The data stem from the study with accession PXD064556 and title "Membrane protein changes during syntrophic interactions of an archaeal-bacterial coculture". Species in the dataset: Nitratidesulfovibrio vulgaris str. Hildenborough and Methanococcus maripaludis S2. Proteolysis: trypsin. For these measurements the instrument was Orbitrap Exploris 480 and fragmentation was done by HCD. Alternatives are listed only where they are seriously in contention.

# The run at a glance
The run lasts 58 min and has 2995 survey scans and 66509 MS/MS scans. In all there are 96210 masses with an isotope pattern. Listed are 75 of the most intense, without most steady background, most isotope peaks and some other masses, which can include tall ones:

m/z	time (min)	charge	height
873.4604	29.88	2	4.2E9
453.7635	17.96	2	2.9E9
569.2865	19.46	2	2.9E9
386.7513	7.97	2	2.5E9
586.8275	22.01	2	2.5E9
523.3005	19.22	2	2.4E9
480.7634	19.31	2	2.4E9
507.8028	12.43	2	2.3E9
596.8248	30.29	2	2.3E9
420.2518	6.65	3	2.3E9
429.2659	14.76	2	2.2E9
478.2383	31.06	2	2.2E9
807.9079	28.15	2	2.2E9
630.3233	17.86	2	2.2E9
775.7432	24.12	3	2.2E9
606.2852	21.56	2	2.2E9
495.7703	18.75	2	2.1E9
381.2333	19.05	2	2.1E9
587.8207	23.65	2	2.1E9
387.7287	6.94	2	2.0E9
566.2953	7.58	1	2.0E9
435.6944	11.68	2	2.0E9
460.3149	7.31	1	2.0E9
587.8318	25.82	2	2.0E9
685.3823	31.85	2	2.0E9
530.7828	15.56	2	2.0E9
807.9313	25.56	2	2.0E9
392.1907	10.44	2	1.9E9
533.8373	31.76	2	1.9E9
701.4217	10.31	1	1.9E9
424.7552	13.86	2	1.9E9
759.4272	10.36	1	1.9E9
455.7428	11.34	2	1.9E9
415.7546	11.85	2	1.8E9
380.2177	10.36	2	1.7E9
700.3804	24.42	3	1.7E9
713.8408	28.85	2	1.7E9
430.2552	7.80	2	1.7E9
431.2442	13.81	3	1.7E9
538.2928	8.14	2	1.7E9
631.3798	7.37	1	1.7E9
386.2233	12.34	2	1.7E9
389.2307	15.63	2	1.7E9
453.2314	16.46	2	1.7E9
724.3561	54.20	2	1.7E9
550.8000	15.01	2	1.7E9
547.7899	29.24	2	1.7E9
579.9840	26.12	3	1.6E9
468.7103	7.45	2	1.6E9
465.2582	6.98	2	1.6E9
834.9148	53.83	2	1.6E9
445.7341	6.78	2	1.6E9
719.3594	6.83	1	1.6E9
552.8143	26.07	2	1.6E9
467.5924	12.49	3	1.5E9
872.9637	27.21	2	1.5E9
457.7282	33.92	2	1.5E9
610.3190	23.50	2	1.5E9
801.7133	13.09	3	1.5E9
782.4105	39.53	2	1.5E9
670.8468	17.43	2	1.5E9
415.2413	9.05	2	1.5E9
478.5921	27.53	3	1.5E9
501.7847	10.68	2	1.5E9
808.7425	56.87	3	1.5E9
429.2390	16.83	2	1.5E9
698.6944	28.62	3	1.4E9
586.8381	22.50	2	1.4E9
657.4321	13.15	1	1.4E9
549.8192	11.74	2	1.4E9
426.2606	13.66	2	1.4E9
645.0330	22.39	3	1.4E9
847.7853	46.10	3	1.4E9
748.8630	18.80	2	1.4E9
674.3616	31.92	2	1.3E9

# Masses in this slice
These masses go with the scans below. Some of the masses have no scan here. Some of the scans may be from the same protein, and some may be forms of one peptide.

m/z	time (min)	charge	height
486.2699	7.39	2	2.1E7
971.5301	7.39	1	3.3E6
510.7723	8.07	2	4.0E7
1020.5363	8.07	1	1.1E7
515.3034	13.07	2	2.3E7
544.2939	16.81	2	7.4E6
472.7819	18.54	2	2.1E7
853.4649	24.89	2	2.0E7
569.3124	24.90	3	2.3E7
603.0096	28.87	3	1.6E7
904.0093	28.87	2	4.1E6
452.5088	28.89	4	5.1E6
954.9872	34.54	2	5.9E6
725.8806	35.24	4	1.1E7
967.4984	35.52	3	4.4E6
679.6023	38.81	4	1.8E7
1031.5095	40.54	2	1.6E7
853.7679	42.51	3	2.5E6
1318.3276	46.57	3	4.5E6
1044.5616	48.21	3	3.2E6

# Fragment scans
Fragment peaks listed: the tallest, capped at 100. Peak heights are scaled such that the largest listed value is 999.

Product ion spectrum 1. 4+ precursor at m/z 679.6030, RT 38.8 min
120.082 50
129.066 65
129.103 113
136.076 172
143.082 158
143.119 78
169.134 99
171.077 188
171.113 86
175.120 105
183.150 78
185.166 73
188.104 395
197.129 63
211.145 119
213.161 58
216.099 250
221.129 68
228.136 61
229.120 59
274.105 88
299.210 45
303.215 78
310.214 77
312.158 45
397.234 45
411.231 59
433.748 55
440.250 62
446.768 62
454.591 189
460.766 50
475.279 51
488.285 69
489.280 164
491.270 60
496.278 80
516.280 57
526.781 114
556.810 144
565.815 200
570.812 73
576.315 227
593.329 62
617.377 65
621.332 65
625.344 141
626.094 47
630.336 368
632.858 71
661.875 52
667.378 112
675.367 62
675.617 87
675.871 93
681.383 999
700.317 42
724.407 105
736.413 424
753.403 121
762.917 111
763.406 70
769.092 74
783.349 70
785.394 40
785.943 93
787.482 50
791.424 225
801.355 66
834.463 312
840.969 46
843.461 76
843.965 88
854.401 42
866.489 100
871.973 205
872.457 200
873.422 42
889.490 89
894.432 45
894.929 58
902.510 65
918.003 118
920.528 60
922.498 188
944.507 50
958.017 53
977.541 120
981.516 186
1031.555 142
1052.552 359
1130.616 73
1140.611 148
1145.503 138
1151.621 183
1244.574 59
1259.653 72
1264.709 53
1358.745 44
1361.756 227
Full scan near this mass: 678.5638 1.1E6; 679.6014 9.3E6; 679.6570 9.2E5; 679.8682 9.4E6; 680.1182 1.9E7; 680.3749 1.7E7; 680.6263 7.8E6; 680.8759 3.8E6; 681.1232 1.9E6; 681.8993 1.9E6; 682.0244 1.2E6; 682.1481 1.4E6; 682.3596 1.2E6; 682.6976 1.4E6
Hits:
1. VAGVEEDTATGDVIVEVEDAVKGEKR [99%]
Source protein: Heterodisulfide reductase, putative (DVU_0848, Q72DT1, Nitratidesulfovibrio vulgaris)
Peaks accounted for: 175.120 [y1]; 303.215 [y2]; 489.280 [y4]; 617.377 [y5]; 787.482 [y7]; 902.510 [y8]; 1031.555 [y9]; 516.280 [y9^2]; 1130.616 [y10]; 565.815 [y10^2]; 1259.653 [y11]; 630.336 [y11^2]; 1358.745 [y12]; 736.413 [y13^2]; 785.943 [y14^2]; 843.461 [y15^2]; 871.973 [y16^2]; 922.498 [y17^2]; 958.017 [y18^2]; 171.113 [b2]; 228.136 [b3]; 700.317 [b7]; 1145.503 [b12]; 1244.574 [b13]; 556.810 [y10-H2O^2]; 621.332 [y11-H2O^2]; 834.463 [y15-H2O^2]; 783.349 [b8-H2O]; 854.401 [b9-H2O]; 143.119 [a2]; 274.105 [TGD internal]; 299.210 [AVK internal]; 843.965 [y15^2 isotope]
Looks chimeric with: NTPVDKGGIGPVGYPLVADIQHELAR, 4+, precursor 679.87. Ions: 216.099 [b2]; 488.285 [y4]; 625.344 [y5]; 753.403 [y6]; 866.489 [y7]; 981.516 [y8]; 1052.552 [y9]; 1151.621 [y10]; 1264.709 [y11]; 1361.756 [y12]

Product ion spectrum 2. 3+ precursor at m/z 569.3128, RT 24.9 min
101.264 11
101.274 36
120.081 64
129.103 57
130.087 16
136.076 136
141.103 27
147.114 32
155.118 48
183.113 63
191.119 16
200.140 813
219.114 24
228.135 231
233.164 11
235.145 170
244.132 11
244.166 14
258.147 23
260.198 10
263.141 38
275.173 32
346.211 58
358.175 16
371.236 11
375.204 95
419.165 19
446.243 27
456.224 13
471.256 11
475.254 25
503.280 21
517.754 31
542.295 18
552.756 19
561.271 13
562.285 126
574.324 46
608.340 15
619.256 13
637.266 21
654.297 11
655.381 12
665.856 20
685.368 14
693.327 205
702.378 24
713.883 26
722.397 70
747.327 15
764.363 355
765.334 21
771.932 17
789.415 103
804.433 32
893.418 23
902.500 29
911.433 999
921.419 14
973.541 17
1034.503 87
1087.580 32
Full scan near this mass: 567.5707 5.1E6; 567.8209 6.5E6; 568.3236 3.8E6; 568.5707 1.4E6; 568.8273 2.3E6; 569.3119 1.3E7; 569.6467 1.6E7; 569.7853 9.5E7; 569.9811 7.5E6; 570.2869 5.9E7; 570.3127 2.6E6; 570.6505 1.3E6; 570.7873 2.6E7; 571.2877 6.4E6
Hits:
1. YVLDKNALSQADQLK [99%]
Source protein: Heterodisulfide reductase, putative (DVU_0848, Q72DT1, Nitratidesulfovibrio vulgaris)
Peaks accounted for: 147.114 [y1]; 260.198 [y2]; 503.280 [y4]; 574.324 [y5]; 702.378 [y6]; 789.415 [y7]; 902.500 [y8]; 973.541 [y9]; 1087.580 [y10]; 608.340 [y11^2]; 665.856 [y12^2]; 722.397 [y13^2]; 771.932 [y14^2]; 263.141 [b2]; 804.433 [b7]; 129.103 [y1-H2O]; 130.087 [y1-NH3]; 371.236 [y3-NH3]; 713.883 [y13-NH3^2]; 235.145 [a2]; 136.076 [imm. Y]
Looks chimeric with: NIFAMSEAQK, 2+, precursor 569.79. Ions: 228.135 [b2]; 275.173 [y2]; 346.211 [y3]; 375.204 [b3]; 446.243 [b4]; 475.254 [y4]; 562.285 [y5]; 693.327 [y6]; 764.363 [y7]; 911.433 [y8]

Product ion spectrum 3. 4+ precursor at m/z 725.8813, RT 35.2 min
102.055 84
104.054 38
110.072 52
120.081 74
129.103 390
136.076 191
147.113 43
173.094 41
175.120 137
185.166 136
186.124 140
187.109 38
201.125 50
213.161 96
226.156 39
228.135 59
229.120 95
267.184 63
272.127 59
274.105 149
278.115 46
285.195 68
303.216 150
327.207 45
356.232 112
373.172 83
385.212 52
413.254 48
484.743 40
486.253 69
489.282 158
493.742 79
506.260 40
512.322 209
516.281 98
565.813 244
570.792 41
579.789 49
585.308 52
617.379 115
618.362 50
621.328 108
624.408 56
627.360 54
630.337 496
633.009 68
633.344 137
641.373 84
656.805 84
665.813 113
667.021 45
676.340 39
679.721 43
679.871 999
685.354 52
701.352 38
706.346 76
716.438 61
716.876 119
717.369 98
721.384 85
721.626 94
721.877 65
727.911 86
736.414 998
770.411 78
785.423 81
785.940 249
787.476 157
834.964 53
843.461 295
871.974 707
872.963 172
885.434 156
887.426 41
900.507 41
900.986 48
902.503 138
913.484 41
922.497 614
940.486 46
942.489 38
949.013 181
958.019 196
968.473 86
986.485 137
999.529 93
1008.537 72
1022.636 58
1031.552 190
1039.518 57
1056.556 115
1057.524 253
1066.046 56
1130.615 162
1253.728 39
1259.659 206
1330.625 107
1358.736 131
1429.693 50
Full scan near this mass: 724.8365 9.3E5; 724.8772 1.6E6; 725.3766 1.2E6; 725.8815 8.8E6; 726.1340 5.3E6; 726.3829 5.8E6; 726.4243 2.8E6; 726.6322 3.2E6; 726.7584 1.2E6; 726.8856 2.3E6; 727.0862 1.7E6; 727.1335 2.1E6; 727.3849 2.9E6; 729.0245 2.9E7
Against scan 1, the neutral mass is about 185.11 Da heavier. The peaks in common include scan 1's y11^2, y12, y13^2, y14^2, y15^2, y16^2, y17^2 and y18^2. Shifted by that mass: that scan's b2 to 356.232 (b4 here), b3 to 413.254 (b5 here), b7 to 885.434 (b9 here), b12 to 1330.625 (b14 here), b13 to 1429.693 (b15 here).
Hits:
1. GKVAGVEEDTATGDVIVEVEDAVKGEKR [99%]
Source protein: Heterodisulfide reductase, putative (DVU_0848, Q72DT1, Nitratidesulfovibrio vulgaris)
Peaks accounted for: 175.120 [y1]; 303.216 [y2]; 489.282 [y4]; 617.379 [y5]; 716.438 [y6]; 787.476 [y7]; 902.503 [y8]; 1031.552 [y9]; 516.281 [y9^2]; 1130.615 [y10]; 565.813 [y10^2]; 1259.659 [y11]; 630.337 [y11^2]; 1358.736 [y12]; 679.871 [y12^2]; 736.414 [y13^2]; 785.940 [y14^2]; 843.461 [y15^2]; 871.974 [y16^2]; 922.497 [y17^2]; 958.019 [y18^2]; 1008.537 [y19^2]; 1066.046 [y20^2]; 186.124 [b2]; 285.195 [b3]; 356.232 [b4]; 413.254 [b5]; 512.322 [b6]; 641.373 [b7]; 770.411 [b8]; 885.434 [b9]; 986.485 [b10]; 493.742 [b10^2]; 1057.524 [b11]; 579.789 [b12^2]; 1330.625 [b14]; 665.813 [b14^2]; 1429.693 [b15]; 621.328 [y11-H2O^2]; 727.911 [y13-NH3^2]; 913.484 [y17-H2O^2]; 949.013 [y18-H2O^2]; 999.529 [y19-H2O^2]; 267.184 [b3-H2O]; 968.473 [b10-H2O]; 484.743 [b10-H2O^2]; 1039.518 [b11-H2O]; 570.792 [b12-H2O^2]; 656.805 [b14-H2O^2]; 706.346 [b15-H2O^2]; 721.384 [p-H2O^4]; 721.626 [p-NH3^4]; 173.094 [TA internal]; 185.166 [VI-CO internal]; 201.125 [VE-CO internal]; 213.161 [VI internal]; 228.135 [VAG internal]; 229.120 [VE internal]; 272.127 [GDV internal]; 274.105 [TGD internal]; 327.207 [VAGV internal]; 373.172 [TGDV internal]; 385.212 [GDVI internal]; 102.055 [imm. E]; 721.877 [p-NH3^4 isotope]

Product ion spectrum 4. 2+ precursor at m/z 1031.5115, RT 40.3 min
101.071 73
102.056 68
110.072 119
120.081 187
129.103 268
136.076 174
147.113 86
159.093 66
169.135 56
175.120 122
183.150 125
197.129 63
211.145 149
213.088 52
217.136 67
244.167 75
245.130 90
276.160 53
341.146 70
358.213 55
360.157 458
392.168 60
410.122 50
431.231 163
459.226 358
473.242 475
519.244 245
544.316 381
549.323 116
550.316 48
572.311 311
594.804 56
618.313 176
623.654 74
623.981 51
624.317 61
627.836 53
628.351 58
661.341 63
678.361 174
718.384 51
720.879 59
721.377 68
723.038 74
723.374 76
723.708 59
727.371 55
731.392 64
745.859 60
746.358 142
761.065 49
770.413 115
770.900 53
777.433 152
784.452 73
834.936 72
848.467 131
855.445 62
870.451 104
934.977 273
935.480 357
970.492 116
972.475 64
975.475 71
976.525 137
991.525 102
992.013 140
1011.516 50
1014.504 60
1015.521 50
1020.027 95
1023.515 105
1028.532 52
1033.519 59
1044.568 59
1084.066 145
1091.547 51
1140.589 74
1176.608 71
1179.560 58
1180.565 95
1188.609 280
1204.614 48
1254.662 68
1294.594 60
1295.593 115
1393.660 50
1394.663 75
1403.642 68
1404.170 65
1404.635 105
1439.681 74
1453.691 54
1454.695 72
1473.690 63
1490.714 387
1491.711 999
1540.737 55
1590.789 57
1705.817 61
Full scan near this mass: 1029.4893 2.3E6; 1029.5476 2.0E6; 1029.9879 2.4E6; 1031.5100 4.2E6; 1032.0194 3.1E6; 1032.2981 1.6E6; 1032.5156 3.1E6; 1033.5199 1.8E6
Hits:
1. LPFDVPVDEDGFIVGGEEK [99%]
Source protein: Heterodisulfide reductase, putative (DVU_0848, Q72DT1, Nitratidesulfovibrio vulgaris)
Peaks accounted for: 147.113 [y1]; 276.160 [y2]; 519.244 [y5]; 618.313 [y6]; 731.392 [y7]; 935.480 [y9]; 1179.560 [y11]; 1294.594 [y12]; 1393.660 [y13]; 1490.714 [y14]; 745.859 [y14^2]; 211.145 [b2]; 358.213 [b3]; 473.242 [b4]; 572.311 [b5]; 129.103 [y1-H2O]; 1473.690 [y14-NH3]; 183.150 [a2]; 544.316 [a5]; 360.157 [PFD internal]; 459.226 [PFDV internal]; 102.056 [imm. E]; 120.081 [imm. F]; 1394.663 [y13 isotope]

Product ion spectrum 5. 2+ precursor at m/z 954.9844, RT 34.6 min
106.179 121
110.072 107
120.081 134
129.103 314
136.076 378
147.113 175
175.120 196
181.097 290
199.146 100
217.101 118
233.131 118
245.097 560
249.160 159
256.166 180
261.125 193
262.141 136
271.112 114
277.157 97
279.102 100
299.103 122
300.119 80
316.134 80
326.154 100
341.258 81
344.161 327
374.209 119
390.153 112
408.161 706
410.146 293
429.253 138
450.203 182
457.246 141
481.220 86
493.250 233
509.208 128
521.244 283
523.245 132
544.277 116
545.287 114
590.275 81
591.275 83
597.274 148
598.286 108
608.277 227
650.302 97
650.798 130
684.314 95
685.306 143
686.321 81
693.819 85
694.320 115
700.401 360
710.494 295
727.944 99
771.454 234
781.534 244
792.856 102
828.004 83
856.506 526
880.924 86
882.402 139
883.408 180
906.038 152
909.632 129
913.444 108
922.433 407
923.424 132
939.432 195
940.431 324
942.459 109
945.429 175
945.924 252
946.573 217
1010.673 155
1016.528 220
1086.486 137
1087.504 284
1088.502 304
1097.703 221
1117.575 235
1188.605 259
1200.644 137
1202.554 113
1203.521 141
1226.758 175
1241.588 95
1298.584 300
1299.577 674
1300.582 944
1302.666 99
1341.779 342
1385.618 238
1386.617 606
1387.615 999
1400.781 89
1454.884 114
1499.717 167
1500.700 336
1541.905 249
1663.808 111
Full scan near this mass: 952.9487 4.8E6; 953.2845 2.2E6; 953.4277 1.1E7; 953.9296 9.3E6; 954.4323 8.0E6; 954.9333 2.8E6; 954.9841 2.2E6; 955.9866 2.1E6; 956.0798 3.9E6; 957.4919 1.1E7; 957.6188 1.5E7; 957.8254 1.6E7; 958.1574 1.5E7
Hits:
1. YDMVVLATGMQPSLAGQK [90%]
Source protein: Heterodisulfide reductase, putative (DVU_0848, Q72DT1, Nitratidesulfovibrio vulgaris)
Peaks accounted for: 147.113 [y1]; 700.401 [y7]; 1016.528 [y10]; 1117.575 [y11]; 1188.605 [y12]; 1400.781 [y14]; 279.102 [b2]; 410.146 [b3]; 509.208 [b4]; 608.277 [b5]; 129.103 [y1-H2O]; 942.459 [y9-NH3]; 590.275 [b5-H2O]; 136.076 [imm. Y]
Looks chimeric with: VVGLSLDESTKAPILVLR, 2+, precursor 955.58. Ions: 175.120 [y1]; 199.146 [b2]; 256.166 [b3]; 710.494 [y6]; 781.534 [y7]; 909.632 [y8]; 1010.673 [y9]; 1097.703 [y10]; 1226.758 [y11]; 1341.779 [y12]; 1541.905 [y14]

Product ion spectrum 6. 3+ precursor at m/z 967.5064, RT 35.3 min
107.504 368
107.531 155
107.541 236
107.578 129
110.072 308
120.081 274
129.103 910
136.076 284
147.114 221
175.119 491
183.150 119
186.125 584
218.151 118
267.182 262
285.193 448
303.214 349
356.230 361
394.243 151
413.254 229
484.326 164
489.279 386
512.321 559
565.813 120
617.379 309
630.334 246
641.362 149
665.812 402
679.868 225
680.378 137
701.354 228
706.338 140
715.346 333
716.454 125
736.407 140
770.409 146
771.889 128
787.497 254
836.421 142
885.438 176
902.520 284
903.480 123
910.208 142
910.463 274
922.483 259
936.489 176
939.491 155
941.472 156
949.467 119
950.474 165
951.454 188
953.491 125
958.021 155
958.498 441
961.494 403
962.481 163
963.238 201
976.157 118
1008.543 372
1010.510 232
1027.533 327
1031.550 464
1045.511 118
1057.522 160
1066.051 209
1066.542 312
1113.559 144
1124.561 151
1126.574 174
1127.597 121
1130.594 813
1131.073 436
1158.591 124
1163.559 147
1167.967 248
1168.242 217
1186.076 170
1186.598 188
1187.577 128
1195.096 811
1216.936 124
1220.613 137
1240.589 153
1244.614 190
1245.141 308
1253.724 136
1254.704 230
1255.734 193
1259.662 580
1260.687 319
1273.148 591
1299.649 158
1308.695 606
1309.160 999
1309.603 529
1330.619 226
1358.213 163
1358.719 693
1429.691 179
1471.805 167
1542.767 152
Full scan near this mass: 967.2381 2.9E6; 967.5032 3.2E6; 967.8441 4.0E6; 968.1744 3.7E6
The same neutral mass as scan 3, at another charge and at about the same time. The peaks in common include scan 3's y11^2, y12, y12^2, y13^2, y17^2, y18^2, y19^2 and y20^2.
Hits:
1. GKVAGVEEDTATGDVIVEVEDAVKGEKR [99%]
Source protein: Heterodisulfide reductase, putative (DVU_0848, Q72DT1, Nitratidesulfovibrio vulgaris)
Peaks accounted for: 175.119 [y1]; 303.214 [y2]; 489.279 [y4]; 617.379 [y5]; 716.454 [y6]; 394.243 [y7^2]; 902.520 [y8]; 1031.550 [y9]; 565.813 [y10^2]; 1259.662 [y11]; 630.334 [y11^2]; 1358.719 [y12]; 679.868 [y12^2]; 1471.805 [y13]; 736.407 [y13^2]; 922.483 [y17^2]; 958.021 [y18^2]; 1008.543 [y19^2]; 1066.051 [y20^2]; 1195.096 [y22^2]; 1244.614 [y23^2]; 1273.148 [y24^2]; 186.125 [b2]; 285.193 [b3]; 356.230 [b4]; 413.254 [b5]; 512.321 [b6]; 641.362 [b7]; 770.409 [b8]; 885.438 [b9]; 1057.522 [b11]; 1330.619 [b14]; 665.812 [b14^2]; 1429.691 [b15]; 715.346 [b15^2]; 1542.767 [b16]; 771.889 [b16^2]; 1299.649 [b26^2]; 1186.076 [y22-H2O^2]; 1186.598 [y22-NH3^2]; 267.182 [b3-H2O]; 706.338 [b15-H2O^2]; 484.326 [a6]; 961.494 [p-H2O^3]

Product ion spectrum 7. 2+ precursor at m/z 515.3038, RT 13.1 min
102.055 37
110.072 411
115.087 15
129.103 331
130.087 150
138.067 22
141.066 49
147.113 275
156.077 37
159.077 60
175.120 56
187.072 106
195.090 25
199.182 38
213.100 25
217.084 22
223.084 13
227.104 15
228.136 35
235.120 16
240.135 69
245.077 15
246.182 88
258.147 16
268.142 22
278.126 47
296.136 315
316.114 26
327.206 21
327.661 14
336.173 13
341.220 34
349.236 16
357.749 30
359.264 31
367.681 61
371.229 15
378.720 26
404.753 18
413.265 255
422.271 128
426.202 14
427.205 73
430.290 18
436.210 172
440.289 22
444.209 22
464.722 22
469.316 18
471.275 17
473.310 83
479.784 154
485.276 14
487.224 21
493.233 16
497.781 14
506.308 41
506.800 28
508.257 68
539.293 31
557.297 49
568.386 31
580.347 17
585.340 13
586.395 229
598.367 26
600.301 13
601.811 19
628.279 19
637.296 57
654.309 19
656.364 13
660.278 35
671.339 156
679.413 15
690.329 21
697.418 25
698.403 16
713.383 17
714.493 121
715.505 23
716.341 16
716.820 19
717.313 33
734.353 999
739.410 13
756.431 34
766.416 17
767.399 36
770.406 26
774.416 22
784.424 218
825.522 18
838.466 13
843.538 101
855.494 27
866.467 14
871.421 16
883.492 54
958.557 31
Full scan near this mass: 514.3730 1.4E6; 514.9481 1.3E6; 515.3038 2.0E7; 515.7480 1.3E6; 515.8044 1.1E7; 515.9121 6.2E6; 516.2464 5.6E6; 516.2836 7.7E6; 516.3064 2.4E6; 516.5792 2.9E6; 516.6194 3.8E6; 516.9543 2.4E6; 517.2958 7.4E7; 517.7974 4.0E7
Hits:
1. ADEKINLVK [99%]
Source protein: Heterodisulfide reductase, putative (DVU_0848, Q72DT1, Nitratidesulfovibrio vulgaris)
Peaks accounted for: 147.113 [y1]; 246.182 [y2]; 359.264 [y3]; 473.310 [y4]; 586.395 [y5]; 714.493 [y6]; 357.749 [y6^2]; 843.538 [y7]; 422.271 [y7^2]; 958.557 [y8]; 479.784 [y8^2]; 187.072 [b2]; 316.114 [b3]; 444.209 [b4]; 557.297 [b5]; 671.339 [b6]; 336.173 [b6^2]; 784.424 [b7]; 883.492 [b8]; 129.103 [y1-H2O]; 130.087 [y1-NH3]; 349.236 [y6-NH3^2]; 825.522 [y7-H2O]; 413.265 [y7-H2O^2]; 471.275 [y8-NH3^2]; 426.202 [b4-H2O]; 654.309 [b6-NH3]; 327.661 [b6-NH3^2]; 766.416 [b7-H2O]; 767.399 [b7-NH3]; 866.467 [b8-NH3]; 159.077 [a2]; 756.431 [a7]; 855.494 [a8]; 327.206 [NLV internal]; 341.220 [INL internal]; 371.229 [EKI internal]; 440.289 [INLV internal]; 469.316 [KINL internal]; 485.276 [EKIN internal]; 102.055 [imm. E]

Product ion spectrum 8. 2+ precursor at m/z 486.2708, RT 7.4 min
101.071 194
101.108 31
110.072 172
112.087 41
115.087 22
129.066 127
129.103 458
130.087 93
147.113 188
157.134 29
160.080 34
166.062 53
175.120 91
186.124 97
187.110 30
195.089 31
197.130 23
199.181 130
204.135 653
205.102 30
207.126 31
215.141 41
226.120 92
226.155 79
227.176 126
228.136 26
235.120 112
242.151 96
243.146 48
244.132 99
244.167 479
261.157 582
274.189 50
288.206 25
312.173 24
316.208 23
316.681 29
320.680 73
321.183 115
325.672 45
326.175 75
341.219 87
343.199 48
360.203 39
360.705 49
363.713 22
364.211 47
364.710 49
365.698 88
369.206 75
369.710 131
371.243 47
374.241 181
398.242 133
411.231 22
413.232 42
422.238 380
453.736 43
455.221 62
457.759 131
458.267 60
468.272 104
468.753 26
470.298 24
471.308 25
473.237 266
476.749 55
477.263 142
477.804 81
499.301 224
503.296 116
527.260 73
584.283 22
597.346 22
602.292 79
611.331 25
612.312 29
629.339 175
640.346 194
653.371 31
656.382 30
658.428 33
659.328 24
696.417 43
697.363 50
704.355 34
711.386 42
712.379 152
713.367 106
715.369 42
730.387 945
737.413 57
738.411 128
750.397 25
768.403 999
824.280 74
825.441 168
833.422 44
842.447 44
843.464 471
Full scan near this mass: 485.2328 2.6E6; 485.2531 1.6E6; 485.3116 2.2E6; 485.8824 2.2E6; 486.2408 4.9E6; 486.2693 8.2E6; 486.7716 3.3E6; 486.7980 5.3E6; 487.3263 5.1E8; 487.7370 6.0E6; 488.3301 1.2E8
Hits:
1. GAITRPGDGK [99%]
Source protein: Heterodisulfide reductase, putative (DVU_0848, Q72DT1, Nitratidesulfovibrio vulgaris)
Peaks accounted for: 147.113 [y1]; 204.135 [y2]; 473.237 [y5]; 629.339 [y6]; 730.387 [y7]; 365.698 [y7^2]; 843.464 [y8]; 422.238 [y8^2]; 457.759 [y9^2]; 129.066 [b2]; 242.151 [b3]; 343.199 [b4]; 499.301 [b5]; 653.371 [b7]; 768.403 [b8]; 129.103 [y1-H2O]; 130.087 [y1-NH3]; 186.124 [y2-H2O]; 187.110 [y2-NH3]; 611.331 [y6-H2O]; 612.312 [y6-NH3]; 712.379 [y7-H2O]; 713.367 [y7-NH3]; 413.232 [y8-H2O^2]; 750.397 [b8-H2O]; 101.071 [a2]; 471.308 [a5]; 477.263 [p-H2O^2]; 197.130 [IT-H2O internal]; 215.141 [IT internal]; 371.243 [ITR internal]; 101.108 [imm. K]; 112.087 [imm. R-NH3]

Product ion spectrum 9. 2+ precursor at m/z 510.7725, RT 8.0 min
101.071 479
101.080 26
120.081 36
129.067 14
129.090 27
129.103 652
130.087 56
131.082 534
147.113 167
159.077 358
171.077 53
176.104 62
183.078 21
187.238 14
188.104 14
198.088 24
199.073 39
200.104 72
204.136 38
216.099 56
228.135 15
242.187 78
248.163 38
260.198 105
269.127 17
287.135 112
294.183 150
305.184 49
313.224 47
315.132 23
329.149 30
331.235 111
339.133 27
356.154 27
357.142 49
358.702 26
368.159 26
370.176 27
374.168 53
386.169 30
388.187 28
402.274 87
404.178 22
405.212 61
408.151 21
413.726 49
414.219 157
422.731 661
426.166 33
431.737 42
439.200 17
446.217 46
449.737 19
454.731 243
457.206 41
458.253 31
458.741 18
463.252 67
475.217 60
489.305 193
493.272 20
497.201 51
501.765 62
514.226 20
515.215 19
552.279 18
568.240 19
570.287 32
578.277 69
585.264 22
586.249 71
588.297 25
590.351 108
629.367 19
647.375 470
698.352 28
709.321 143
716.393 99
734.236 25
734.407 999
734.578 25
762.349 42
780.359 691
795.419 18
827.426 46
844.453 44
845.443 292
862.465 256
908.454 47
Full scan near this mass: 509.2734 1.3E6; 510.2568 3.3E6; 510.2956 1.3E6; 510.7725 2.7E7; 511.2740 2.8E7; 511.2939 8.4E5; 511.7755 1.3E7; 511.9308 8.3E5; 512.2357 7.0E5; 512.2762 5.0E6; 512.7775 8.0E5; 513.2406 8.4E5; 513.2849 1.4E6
Hits:
1. SAQSGTSAALK [99%]
Source protein: Heterodisulfide reductase, putative (DVU_0848, Q72DT1, Nitratidesulfovibrio vulgaris)
Peaks accounted for: 147.113 [y1]; 260.198 [y2]; 331.235 [y3]; 402.274 [y4]; 489.305 [y5]; 590.351 [y6]; 647.375 [y7]; 734.407 [y8]; 862.465 [y9]; 431.737 [y9^2]; 159.077 [b2]; 287.135 [b3]; 374.168 [b4]; 129.103 [y1-H2O]; 130.087 [y1-NH3]; 242.187 [y2-H2O]; 313.224 [y3-H2O]; 629.367 [y7-H2O]; 716.393 [y8-H2O]; 358.702 [y8-H2O^2]; 844.453 [y9-H2O]; 845.443 [y9-NH3]; 422.731 [y9-H2O^2]; 458.253 [y10-H2O^2]; 458.741 [y10-NH3^2]; 269.127 [b3-H2O]; 356.154 [b4-H2O]; 357.142 [b4-NH3]; 514.226 [b6-H2O]; 515.215 [b6-NH3]; 131.082 [a2]; 501.765 [p-H2O^2]; 188.104 [QS-CO internal]; 198.088 [QS-H2O internal]; 200.104 [AQ internal]; 216.099 [QS internal]; 101.071 [imm. Q]

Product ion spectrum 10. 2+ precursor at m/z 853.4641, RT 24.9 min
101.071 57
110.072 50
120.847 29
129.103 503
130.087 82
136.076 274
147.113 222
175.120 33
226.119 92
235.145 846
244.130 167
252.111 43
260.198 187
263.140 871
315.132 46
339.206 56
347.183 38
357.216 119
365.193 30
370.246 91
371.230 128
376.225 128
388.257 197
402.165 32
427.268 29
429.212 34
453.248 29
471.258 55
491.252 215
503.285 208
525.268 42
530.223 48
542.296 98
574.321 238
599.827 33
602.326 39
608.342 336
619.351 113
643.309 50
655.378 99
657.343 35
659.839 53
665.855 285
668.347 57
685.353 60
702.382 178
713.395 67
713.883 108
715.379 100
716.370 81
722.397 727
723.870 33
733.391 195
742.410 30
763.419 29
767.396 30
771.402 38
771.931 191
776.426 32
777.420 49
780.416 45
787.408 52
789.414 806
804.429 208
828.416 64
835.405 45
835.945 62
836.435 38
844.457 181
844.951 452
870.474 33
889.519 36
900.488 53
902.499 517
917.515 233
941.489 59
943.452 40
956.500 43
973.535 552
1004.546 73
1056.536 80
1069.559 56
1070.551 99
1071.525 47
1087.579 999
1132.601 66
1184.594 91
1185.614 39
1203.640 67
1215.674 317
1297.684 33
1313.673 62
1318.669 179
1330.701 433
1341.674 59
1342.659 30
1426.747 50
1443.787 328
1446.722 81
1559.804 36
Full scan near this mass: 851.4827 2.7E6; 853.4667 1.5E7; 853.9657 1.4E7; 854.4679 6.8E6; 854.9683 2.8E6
Same neutral mass as scan 2, in a different charge state and at about the same time. Shared peaks include that scan's y7, y8, y9, y10, y11^2, y12^2, y13^2 and y14^2.
Hits:
1. YVLDKNALSQADQLK [99%]
Source protein: Heterodisulfide reductase, putative (DVU_0848, Q72DT1, Nitratidesulfovibrio vulgaris)
Peaks accounted for: 147.113 [y1]; 260.198 [y2]; 388.257 [y3]; 503.285 [y4]; 574.321 [y5]; 702.382 [y6]; 789.414 [y7]; 902.499 [y8]; 973.535 [y9]; 1087.579 [y10]; 1215.674 [y11]; 608.342 [y11^2]; 1330.701 [y12]; 665.855 [y12^2]; 1443.787 [y13]; 722.397 [y13^2]; 771.931 [y14^2]; 263.140 [b2]; 376.225 [b3]; 491.252 [b4]; 619.351 [b5]; 733.391 [b6]; 804.429 [b7]; 917.515 [b8]; 1004.546 [b9]; 1132.601 [b10]; 1203.640 [b11]; 602.326 [b11^2]; 1318.669 [b12]; 659.839 [b12^2]; 1446.722 [b13]; 723.870 [b13^2]; 1559.804 [b14]; 780.416 [b14^2]; 129.103 [y1-H2O]; 130.087 [y1-NH3]; 370.246 [y3-H2O]; 371.230 [y3-NH3]; 685.353 [y6-NH3]; 771.402 [y7-H2O]; 956.500 [y9-NH3]; 1069.559 [y10-H2O]; 1070.551 [y10-NH3]; 599.827 [y11-NH3^2]; 1313.673 [y12-NH3]; 657.343 [y12-NH3^2]; 713.395 [y13-H2O^2]; 713.883 [y13-NH3^2]; 763.419 [y14-NH3^2]; 715.379 [b6-H2O]; 716.370 [b6-NH3]; 787.408 [b7-NH3]; 900.488 [b8-NH3]; 235.145 [a2]; 889.519 [a8]; 844.457 [p-H2O^2]; 844.951 [p-NH3^2]; 244.130 [DK internal]; 315.132 [QAD internal]; 357.216 [LDK internal]; 402.165 [SQAD internal]; 427.268 [KNAL internal]; 429.212 [DKNA internal]; 471.258 [LDKN internal]; 101.071 [imm. Q]; 136.076 [imm. Y]

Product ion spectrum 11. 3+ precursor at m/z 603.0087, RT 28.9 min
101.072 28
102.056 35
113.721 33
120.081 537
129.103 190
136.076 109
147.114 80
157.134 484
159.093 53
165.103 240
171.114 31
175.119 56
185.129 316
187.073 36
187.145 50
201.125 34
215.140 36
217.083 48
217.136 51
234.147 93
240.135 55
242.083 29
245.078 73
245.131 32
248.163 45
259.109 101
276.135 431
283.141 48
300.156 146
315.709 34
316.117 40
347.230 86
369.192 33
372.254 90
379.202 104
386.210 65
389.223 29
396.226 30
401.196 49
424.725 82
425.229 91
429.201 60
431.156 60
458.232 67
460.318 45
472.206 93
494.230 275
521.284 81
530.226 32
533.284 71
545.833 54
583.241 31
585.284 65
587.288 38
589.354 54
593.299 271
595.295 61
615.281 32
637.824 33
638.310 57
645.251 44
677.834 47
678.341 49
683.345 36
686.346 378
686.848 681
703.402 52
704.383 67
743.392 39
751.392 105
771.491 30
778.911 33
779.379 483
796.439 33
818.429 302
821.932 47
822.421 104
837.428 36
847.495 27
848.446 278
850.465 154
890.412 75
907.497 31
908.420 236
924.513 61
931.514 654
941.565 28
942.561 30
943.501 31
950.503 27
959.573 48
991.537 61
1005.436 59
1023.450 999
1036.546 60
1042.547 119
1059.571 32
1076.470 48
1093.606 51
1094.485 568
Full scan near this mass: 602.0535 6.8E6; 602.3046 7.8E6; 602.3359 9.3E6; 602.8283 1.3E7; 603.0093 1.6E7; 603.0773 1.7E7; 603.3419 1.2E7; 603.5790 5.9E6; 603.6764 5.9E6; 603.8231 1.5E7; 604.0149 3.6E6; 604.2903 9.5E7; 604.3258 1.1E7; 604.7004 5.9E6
Hits:
1. RKPLYLSTPFAFPNR [90%]
Source protein: Heterodisulfide reductase, putative (DVU_0848, Q72DT1, Nitratidesulfovibrio vulgaris)
Peaks accounted for: 175.119 [y1]; 386.210 [y3]; 533.284 [y4]; 751.392 [y6]; 848.446 [y7]; 424.725 [y7^2]; 771.491 [b6]; 959.573 [b8]; 369.192 [y3-NH3]; 587.288 [y5-NH3]; 704.383 [y12-H2O^2]; 941.565 [b8-H2O]; 120.081 [imm. F]; 136.076 [imm. Y]; 942.561 [b8-H2O isotope]
Looks chimeric with: FQINDEILSK, 2+, precursor 603.82. Ions: 147.114 [y1]; 234.147 [y2]; 276.135 [b2]; 347.230 [y3]; 460.318 [y4]; 589.354 [y5]; 818.429 [y7]; 931.514 [y8]; 1059.571 [y9]

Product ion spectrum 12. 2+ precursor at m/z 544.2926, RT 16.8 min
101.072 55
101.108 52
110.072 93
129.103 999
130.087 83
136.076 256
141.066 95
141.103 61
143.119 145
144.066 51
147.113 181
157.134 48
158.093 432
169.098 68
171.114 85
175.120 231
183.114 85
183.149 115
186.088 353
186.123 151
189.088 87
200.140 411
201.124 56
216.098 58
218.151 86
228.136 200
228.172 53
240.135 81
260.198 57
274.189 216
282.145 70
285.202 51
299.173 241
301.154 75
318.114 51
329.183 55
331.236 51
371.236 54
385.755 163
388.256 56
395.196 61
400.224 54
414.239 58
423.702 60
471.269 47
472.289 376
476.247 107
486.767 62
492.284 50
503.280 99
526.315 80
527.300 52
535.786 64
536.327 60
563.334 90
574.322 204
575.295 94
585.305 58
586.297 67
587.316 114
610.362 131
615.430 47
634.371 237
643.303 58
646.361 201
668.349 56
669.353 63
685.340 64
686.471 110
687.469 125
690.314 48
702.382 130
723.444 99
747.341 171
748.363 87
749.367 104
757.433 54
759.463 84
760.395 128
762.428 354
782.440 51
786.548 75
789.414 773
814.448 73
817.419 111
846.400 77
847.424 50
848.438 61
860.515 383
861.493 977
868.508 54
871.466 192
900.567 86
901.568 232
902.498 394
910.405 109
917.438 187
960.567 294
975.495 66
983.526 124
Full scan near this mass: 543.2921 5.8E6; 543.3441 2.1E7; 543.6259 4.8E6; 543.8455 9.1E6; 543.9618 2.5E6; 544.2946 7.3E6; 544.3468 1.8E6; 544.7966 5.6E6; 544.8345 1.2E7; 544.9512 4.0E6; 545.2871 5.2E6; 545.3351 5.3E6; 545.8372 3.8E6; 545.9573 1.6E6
Relative to scan 10, the neutral mass is about 618.34 Da lighter. Recurring here: that scan's y1, y2, y3, y4, y5, y6, y7 and y8. Shifted by that mass: that scan's b7 to 186.088 (b2 here), b8 to 299.173 (b3 here), b11 to 585.305 (b6 here).
Hits:
1. NALSQADQLK [99%]
Source protein: Heterodisulfide reductase, putative (DVU_0848, Q72DT1, Nitratidesulfovibrio vulgaris)
Peaks accounted for: 147.113 [y1]; 260.198 [y2]; 388.256 [y3]; 503.280 [y4]; 574.322 [y5]; 702.382 [y6]; 789.414 [y7]; 902.498 [y8]; 186.088 [b2]; 299.173 [b3]; 585.305 [b6]; 129.103 [y1-H2O]; 130.087 [y1-NH3]; 282.145 [b3-NH3]; 158.093 [a2]; 329.183 [LSQ internal]; 400.224 [ALSQ internal]; 101.072 [imm. Q]; 101.108 [imm. K]
Looks chimeric with: KGEVPVIYGDGNQTR, 3+, precursor 544.95. Ions: 175.120 [y1]; 186.123 [b2]; 414.239 [b4]; 575.295 [y5]; 610.362 [b6]; 723.444 [b7]; 747.341 [y7]; 910.405 [y8]

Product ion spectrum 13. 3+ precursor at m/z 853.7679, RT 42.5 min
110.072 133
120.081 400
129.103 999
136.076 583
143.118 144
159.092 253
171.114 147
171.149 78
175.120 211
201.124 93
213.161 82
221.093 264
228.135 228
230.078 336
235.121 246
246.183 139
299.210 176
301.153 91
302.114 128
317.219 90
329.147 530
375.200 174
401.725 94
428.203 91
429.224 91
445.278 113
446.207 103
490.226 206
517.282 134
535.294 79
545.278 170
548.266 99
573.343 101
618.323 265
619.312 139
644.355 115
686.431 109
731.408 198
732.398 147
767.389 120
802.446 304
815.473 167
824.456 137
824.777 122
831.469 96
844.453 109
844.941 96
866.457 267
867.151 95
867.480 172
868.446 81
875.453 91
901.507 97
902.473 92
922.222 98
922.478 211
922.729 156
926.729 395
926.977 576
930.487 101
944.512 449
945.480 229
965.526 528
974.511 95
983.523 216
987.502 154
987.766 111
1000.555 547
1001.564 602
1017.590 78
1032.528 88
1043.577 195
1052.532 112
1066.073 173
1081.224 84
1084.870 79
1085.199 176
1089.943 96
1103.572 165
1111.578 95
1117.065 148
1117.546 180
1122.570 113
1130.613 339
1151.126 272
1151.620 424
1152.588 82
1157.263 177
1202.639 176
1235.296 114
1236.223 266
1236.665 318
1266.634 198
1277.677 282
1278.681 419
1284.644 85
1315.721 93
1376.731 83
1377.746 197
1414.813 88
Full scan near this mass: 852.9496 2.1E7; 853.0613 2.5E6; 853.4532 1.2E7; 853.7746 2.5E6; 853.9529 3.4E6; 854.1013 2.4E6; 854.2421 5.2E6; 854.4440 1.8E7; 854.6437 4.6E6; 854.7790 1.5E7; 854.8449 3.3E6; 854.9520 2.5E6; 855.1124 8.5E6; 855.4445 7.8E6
Compared with scan 1, the neutral mass is about 156.10 Da lighter. Shared peaks include that scan's b2 and b3. Moved by the same mass, divided by the ion's charge: that scan's y9 to 875.453 (y8 here), y10 to 974.511 (y9 here), y11 to 1103.572 (y10 here), y12 to 1202.639 (y11 here), y17^2 to 844.453 (y16^2 here).
Hits:
1. VAGVEEDTATGDVIVEVEDAVKGEK [90%]
Source protein: Heterodisulfide reductase, putative (DVU_0848, Q72DT1, Nitratidesulfovibrio vulgaris)
Peaks accounted for: 875.453 [y8]; 974.511 [y9]; 1103.572 [y10]; 1202.639 [y11]; 1315.721 [y12]; 1414.813 [y13]; 844.453 [y16^2]; 930.487 [y18^2]; 1052.532 [y20^2]; 1117.065 [y21^2]; 171.114 [b2]; 228.135 [b3]; 129.103 [y1-H2O]; 429.224 [y8-H2O^2]; 143.118 [a2]
Looks chimeric with: EPLPPHNVVWDFSVEELQQAKV, 3+, precursor 854.44. Ions: 246.183 [y2]; 317.219 [y3]; 445.278 [y4]; 573.343 [y5]; 815.473 [y7]; 944.512 [y8]; 1043.577 [y9]; 1130.613 [y10]; 1277.677 [y11]; 1284.644 [b11]

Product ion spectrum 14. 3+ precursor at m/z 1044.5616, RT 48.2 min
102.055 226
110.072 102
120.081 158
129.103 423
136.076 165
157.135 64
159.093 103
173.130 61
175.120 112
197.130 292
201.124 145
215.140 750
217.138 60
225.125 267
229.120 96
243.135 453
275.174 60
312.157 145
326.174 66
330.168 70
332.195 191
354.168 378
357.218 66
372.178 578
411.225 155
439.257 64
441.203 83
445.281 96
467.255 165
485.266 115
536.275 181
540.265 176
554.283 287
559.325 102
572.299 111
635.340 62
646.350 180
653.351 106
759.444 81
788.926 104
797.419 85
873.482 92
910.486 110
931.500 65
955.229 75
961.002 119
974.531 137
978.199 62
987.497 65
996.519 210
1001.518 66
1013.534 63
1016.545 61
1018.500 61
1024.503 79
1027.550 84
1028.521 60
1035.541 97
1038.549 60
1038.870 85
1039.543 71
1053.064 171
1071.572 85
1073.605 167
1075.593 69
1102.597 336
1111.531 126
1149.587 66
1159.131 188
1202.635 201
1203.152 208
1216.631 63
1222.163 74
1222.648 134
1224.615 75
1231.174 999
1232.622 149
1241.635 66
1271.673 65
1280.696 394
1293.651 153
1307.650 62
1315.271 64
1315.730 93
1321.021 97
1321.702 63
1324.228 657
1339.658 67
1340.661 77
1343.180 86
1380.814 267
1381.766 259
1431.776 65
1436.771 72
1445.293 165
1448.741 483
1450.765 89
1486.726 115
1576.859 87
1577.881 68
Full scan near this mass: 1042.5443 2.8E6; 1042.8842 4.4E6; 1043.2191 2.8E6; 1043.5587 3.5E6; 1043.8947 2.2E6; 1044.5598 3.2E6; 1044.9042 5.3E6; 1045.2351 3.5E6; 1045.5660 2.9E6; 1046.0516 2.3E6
Hits:
1. EIELSVGSIVLATGWKPYDVTNLSNLGAGK [99%]
Source protein: Heterodisulfide reductase, putative (DVU_0848, Q72DT1, Nitratidesulfovibrio vulgaris)
Peaks accounted for: 275.174 [y3]; 332.195 [y4]; 445.281 [y5]; 559.325 [y6]; 646.350 [y7]; 759.444 [y8]; 873.482 [y9]; 974.531 [y10]; 1073.605 [y11]; 1448.741 [y14]; 1576.859 [y15]; 788.926 [y15^2]; 910.486 [y17^2]; 961.002 [y18^2]; 996.519 [y19^2]; 1053.064 [y20^2]; 1102.597 [y21^2]; 1159.131 [y22^2]; 1202.635 [y23^2]; 1231.174 [y24^2]; 1280.696 [y25^2]; 1324.228 [y26^2]; 1445.293 [y28^2]; 243.135 [b2]; 372.178 [b3]; 485.266 [b4]; 572.299 [b5]; 1027.550 [b10]; 129.103 [y1-H2O]; 987.497 [y19-H2O^2]; 1222.163 [y24-H2O^2]; 1222.648 [y24-NH3^2]; 1271.673 [y25-H2O^2]; 1315.730 [y26-NH3^2]; 1436.771 [y28-NH3^2]; 225.125 [b2-H2O]; 354.168 [b3-H2O]; 467.255 [b4-H2O]; 554.283 [b5-H2O]; 653.351 [b6-H2O]; 797.419 [b8-H2O]; 102.055 [a1]; 215.140 [a2]; 1038.549 [p-H2O^3]; 1038.870 [p-NH3^3]; 173.130 [LS-CO internal]; 201.124 [LS internal]; 312.157 [ELS-H2O internal]; 330.168 [ELS internal]; 357.218 [LSVG internal]; 136.076 [imm. Y]; 159.093 [imm. W]

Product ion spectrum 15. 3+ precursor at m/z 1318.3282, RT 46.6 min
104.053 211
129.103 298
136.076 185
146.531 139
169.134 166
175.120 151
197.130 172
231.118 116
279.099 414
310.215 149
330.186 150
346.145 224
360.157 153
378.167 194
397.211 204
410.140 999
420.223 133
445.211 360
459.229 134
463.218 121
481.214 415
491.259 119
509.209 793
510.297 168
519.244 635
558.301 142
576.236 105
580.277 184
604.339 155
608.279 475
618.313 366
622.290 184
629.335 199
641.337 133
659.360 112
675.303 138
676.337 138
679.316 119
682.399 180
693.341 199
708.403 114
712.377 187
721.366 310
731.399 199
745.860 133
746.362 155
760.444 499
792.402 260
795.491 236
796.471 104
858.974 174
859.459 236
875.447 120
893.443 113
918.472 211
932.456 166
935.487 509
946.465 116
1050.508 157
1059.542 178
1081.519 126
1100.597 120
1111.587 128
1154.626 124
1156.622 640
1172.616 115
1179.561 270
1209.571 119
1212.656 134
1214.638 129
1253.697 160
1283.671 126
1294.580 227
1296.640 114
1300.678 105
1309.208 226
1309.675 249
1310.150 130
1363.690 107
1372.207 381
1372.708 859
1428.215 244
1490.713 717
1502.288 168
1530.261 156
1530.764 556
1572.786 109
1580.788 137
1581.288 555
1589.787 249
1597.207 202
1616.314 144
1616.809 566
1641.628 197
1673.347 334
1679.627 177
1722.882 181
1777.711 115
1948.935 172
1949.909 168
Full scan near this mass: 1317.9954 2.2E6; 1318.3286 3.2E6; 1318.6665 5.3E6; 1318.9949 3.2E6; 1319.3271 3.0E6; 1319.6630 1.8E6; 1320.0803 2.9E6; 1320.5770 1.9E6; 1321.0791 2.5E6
Relative to scan 4, this peptide measures about 1890.95 Da heavier. Shared peaks include that scan's y5, y6, y7, y9, y11, y12, y14 and y14^2.
Hits:
1. YDMVVLATGMQPSLAGQ(+0.98)KLPFDVPVDEDGFIVGGEEK [60%]
2. YDMVVLATGMQPSLAGQKLPFDVPVDEDGFIVGGEEK via the M+1 peak [20%]
3. YDMVVLATGMQ(+0.98)PSLAGQKLPFDVPVDEDGFIVGGEEK [10%]
Source protein: Heterodisulfide reductase, putative (DVU_0848, Q72DT1, Nitratidesulfovibrio vulgaris)
Peaks accounted for (first sequence): 519.244 [y5]; 618.313 [y6]; 731.399 [y7]; 935.487 [y9]; 1050.508 [y10]; 1179.561 [y11]; 1294.580 [y12]; 1490.713 [y14]; 745.860 [y14^2]; 1589.787 [y15]; 1948.935 [y18]; 1372.708 [y26^2]; 1530.764 [y29^2]; 1581.288 [y30^2]; 1616.809 [y31^2]; 1673.347 [y32^2]; 1722.882 [y33^2]; 279.099 [b2]; 410.140 [b3]; 509.209 [b4]; 608.279 [b5]; 721.366 [b6]; 792.402 [b7]; 893.443 [b8]; 1081.519 [b10]; 1209.571 [b11]; 946.465 [b18^2]; 129.103 [y1-H2O]; 918.472 [y9-NH3]; 1363.690 [y26-H2O^2]; 1428.215 [y27-NH3^2]; 1572.786 [y30-NH3^2]; 875.447 [b8-H2O]; 932.456 [b9-H2O]; 481.214 [a4]; 169.134 [VP-CO internal]; 197.130 [VP internal]; 231.118 [MV internal]; 330.186 [MVV internal]; 346.145 [DMV internal]; 360.157 [PFD internal]; 459.229 [PFDV internal]; 104.053 [imm. M]; 136.076 [imm. Y]; 746.362 [y14^2 isotope]

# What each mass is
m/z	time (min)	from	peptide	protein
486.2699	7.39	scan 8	GAITRPGDGK	Heterodisulfide reductase, putative (Q72DT1)
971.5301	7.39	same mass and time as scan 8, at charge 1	GAITRPGDGK	Heterodisulfide reductase, putative (Q72DT1)
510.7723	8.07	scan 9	SAQSGTSAALK	Heterodisulfide reductase, putative (Q72DT1)
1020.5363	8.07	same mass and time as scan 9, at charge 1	SAQSGTSAALK	Heterodisulfide reductase, putative (Q72DT1)
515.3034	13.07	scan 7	ADEKINLVK	Heterodisulfide reductase, putative (Q72DT1)
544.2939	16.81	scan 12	NALSQADQLK	Heterodisulfide reductase, putative (Q72DT1)
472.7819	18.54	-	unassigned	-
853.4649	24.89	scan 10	YVLDKNALSQADQLK	Heterodisulfide reductase, putative (Q72DT1)
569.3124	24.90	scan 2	YVLDKNALSQADQLK	Heterodisulfide reductase, putative (Q72DT1)
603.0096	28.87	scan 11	RKPLYLSTPFAFPNR	Heterodisulfide reductase, putative (Q72DT1)
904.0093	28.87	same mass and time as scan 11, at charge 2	RKPLYLSTPFAFPNR	Heterodisulfide reductase, putative (Q72DT1)
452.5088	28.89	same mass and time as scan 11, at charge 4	RKPLYLSTPFAFPNR	Heterodisulfide reductase, putative (Q72DT1)
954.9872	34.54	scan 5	YDMVVLATGMQPSLAGQK	Heterodisulfide reductase, putative (Q72DT1)
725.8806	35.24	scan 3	GKVAGVEEDTATGDVIVEVEDAVKGEKR	Heterodisulfide reductase, putative (Q72DT1)
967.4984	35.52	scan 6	GKVAGVEEDTATGDVIVEVEDAVKGEKR	Heterodisulfide reductase, putative (Q72DT1)
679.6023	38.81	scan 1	VAGVEEDTATGDVIVEVEDAVKGEKR	Heterodisulfide reductase, putative (Q72DT1)
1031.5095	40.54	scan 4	LPFDVPVDEDGFIVGGEEK	Heterodisulfide reductase, putative (Q72DT1)
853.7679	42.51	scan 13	VAGVEEDTATGDVIVEVEDAVKGEK	Heterodisulfide reductase, putative (Q72DT1)
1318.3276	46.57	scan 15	YDMVVLATGMQPSLAGQ(+0.98)KLPFDVPVDEDGFIVGGEEK (modification uncertain)	Heterodisulfide reductase, putative (Q72DT1)
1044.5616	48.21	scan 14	EIELSVGSIVLATGWKPYDVTNLSNLGAGK	Heterodisulfide reductase, putative (Q72DT1)

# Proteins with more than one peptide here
- Scans 1, 2, 3, 4, 5, 6, 7, 8, 9, 10, 11, 12, 13, 14 and 15: 13 peptides of Heterodisulfide reductase, putative (DVU_0848, Q72DT1, Nitratidesulfovibrio vulgaris). These scans cover residues 129-158, 173-202, 224-233, 301-337, 341-377 and 394-404 of its 412 residues.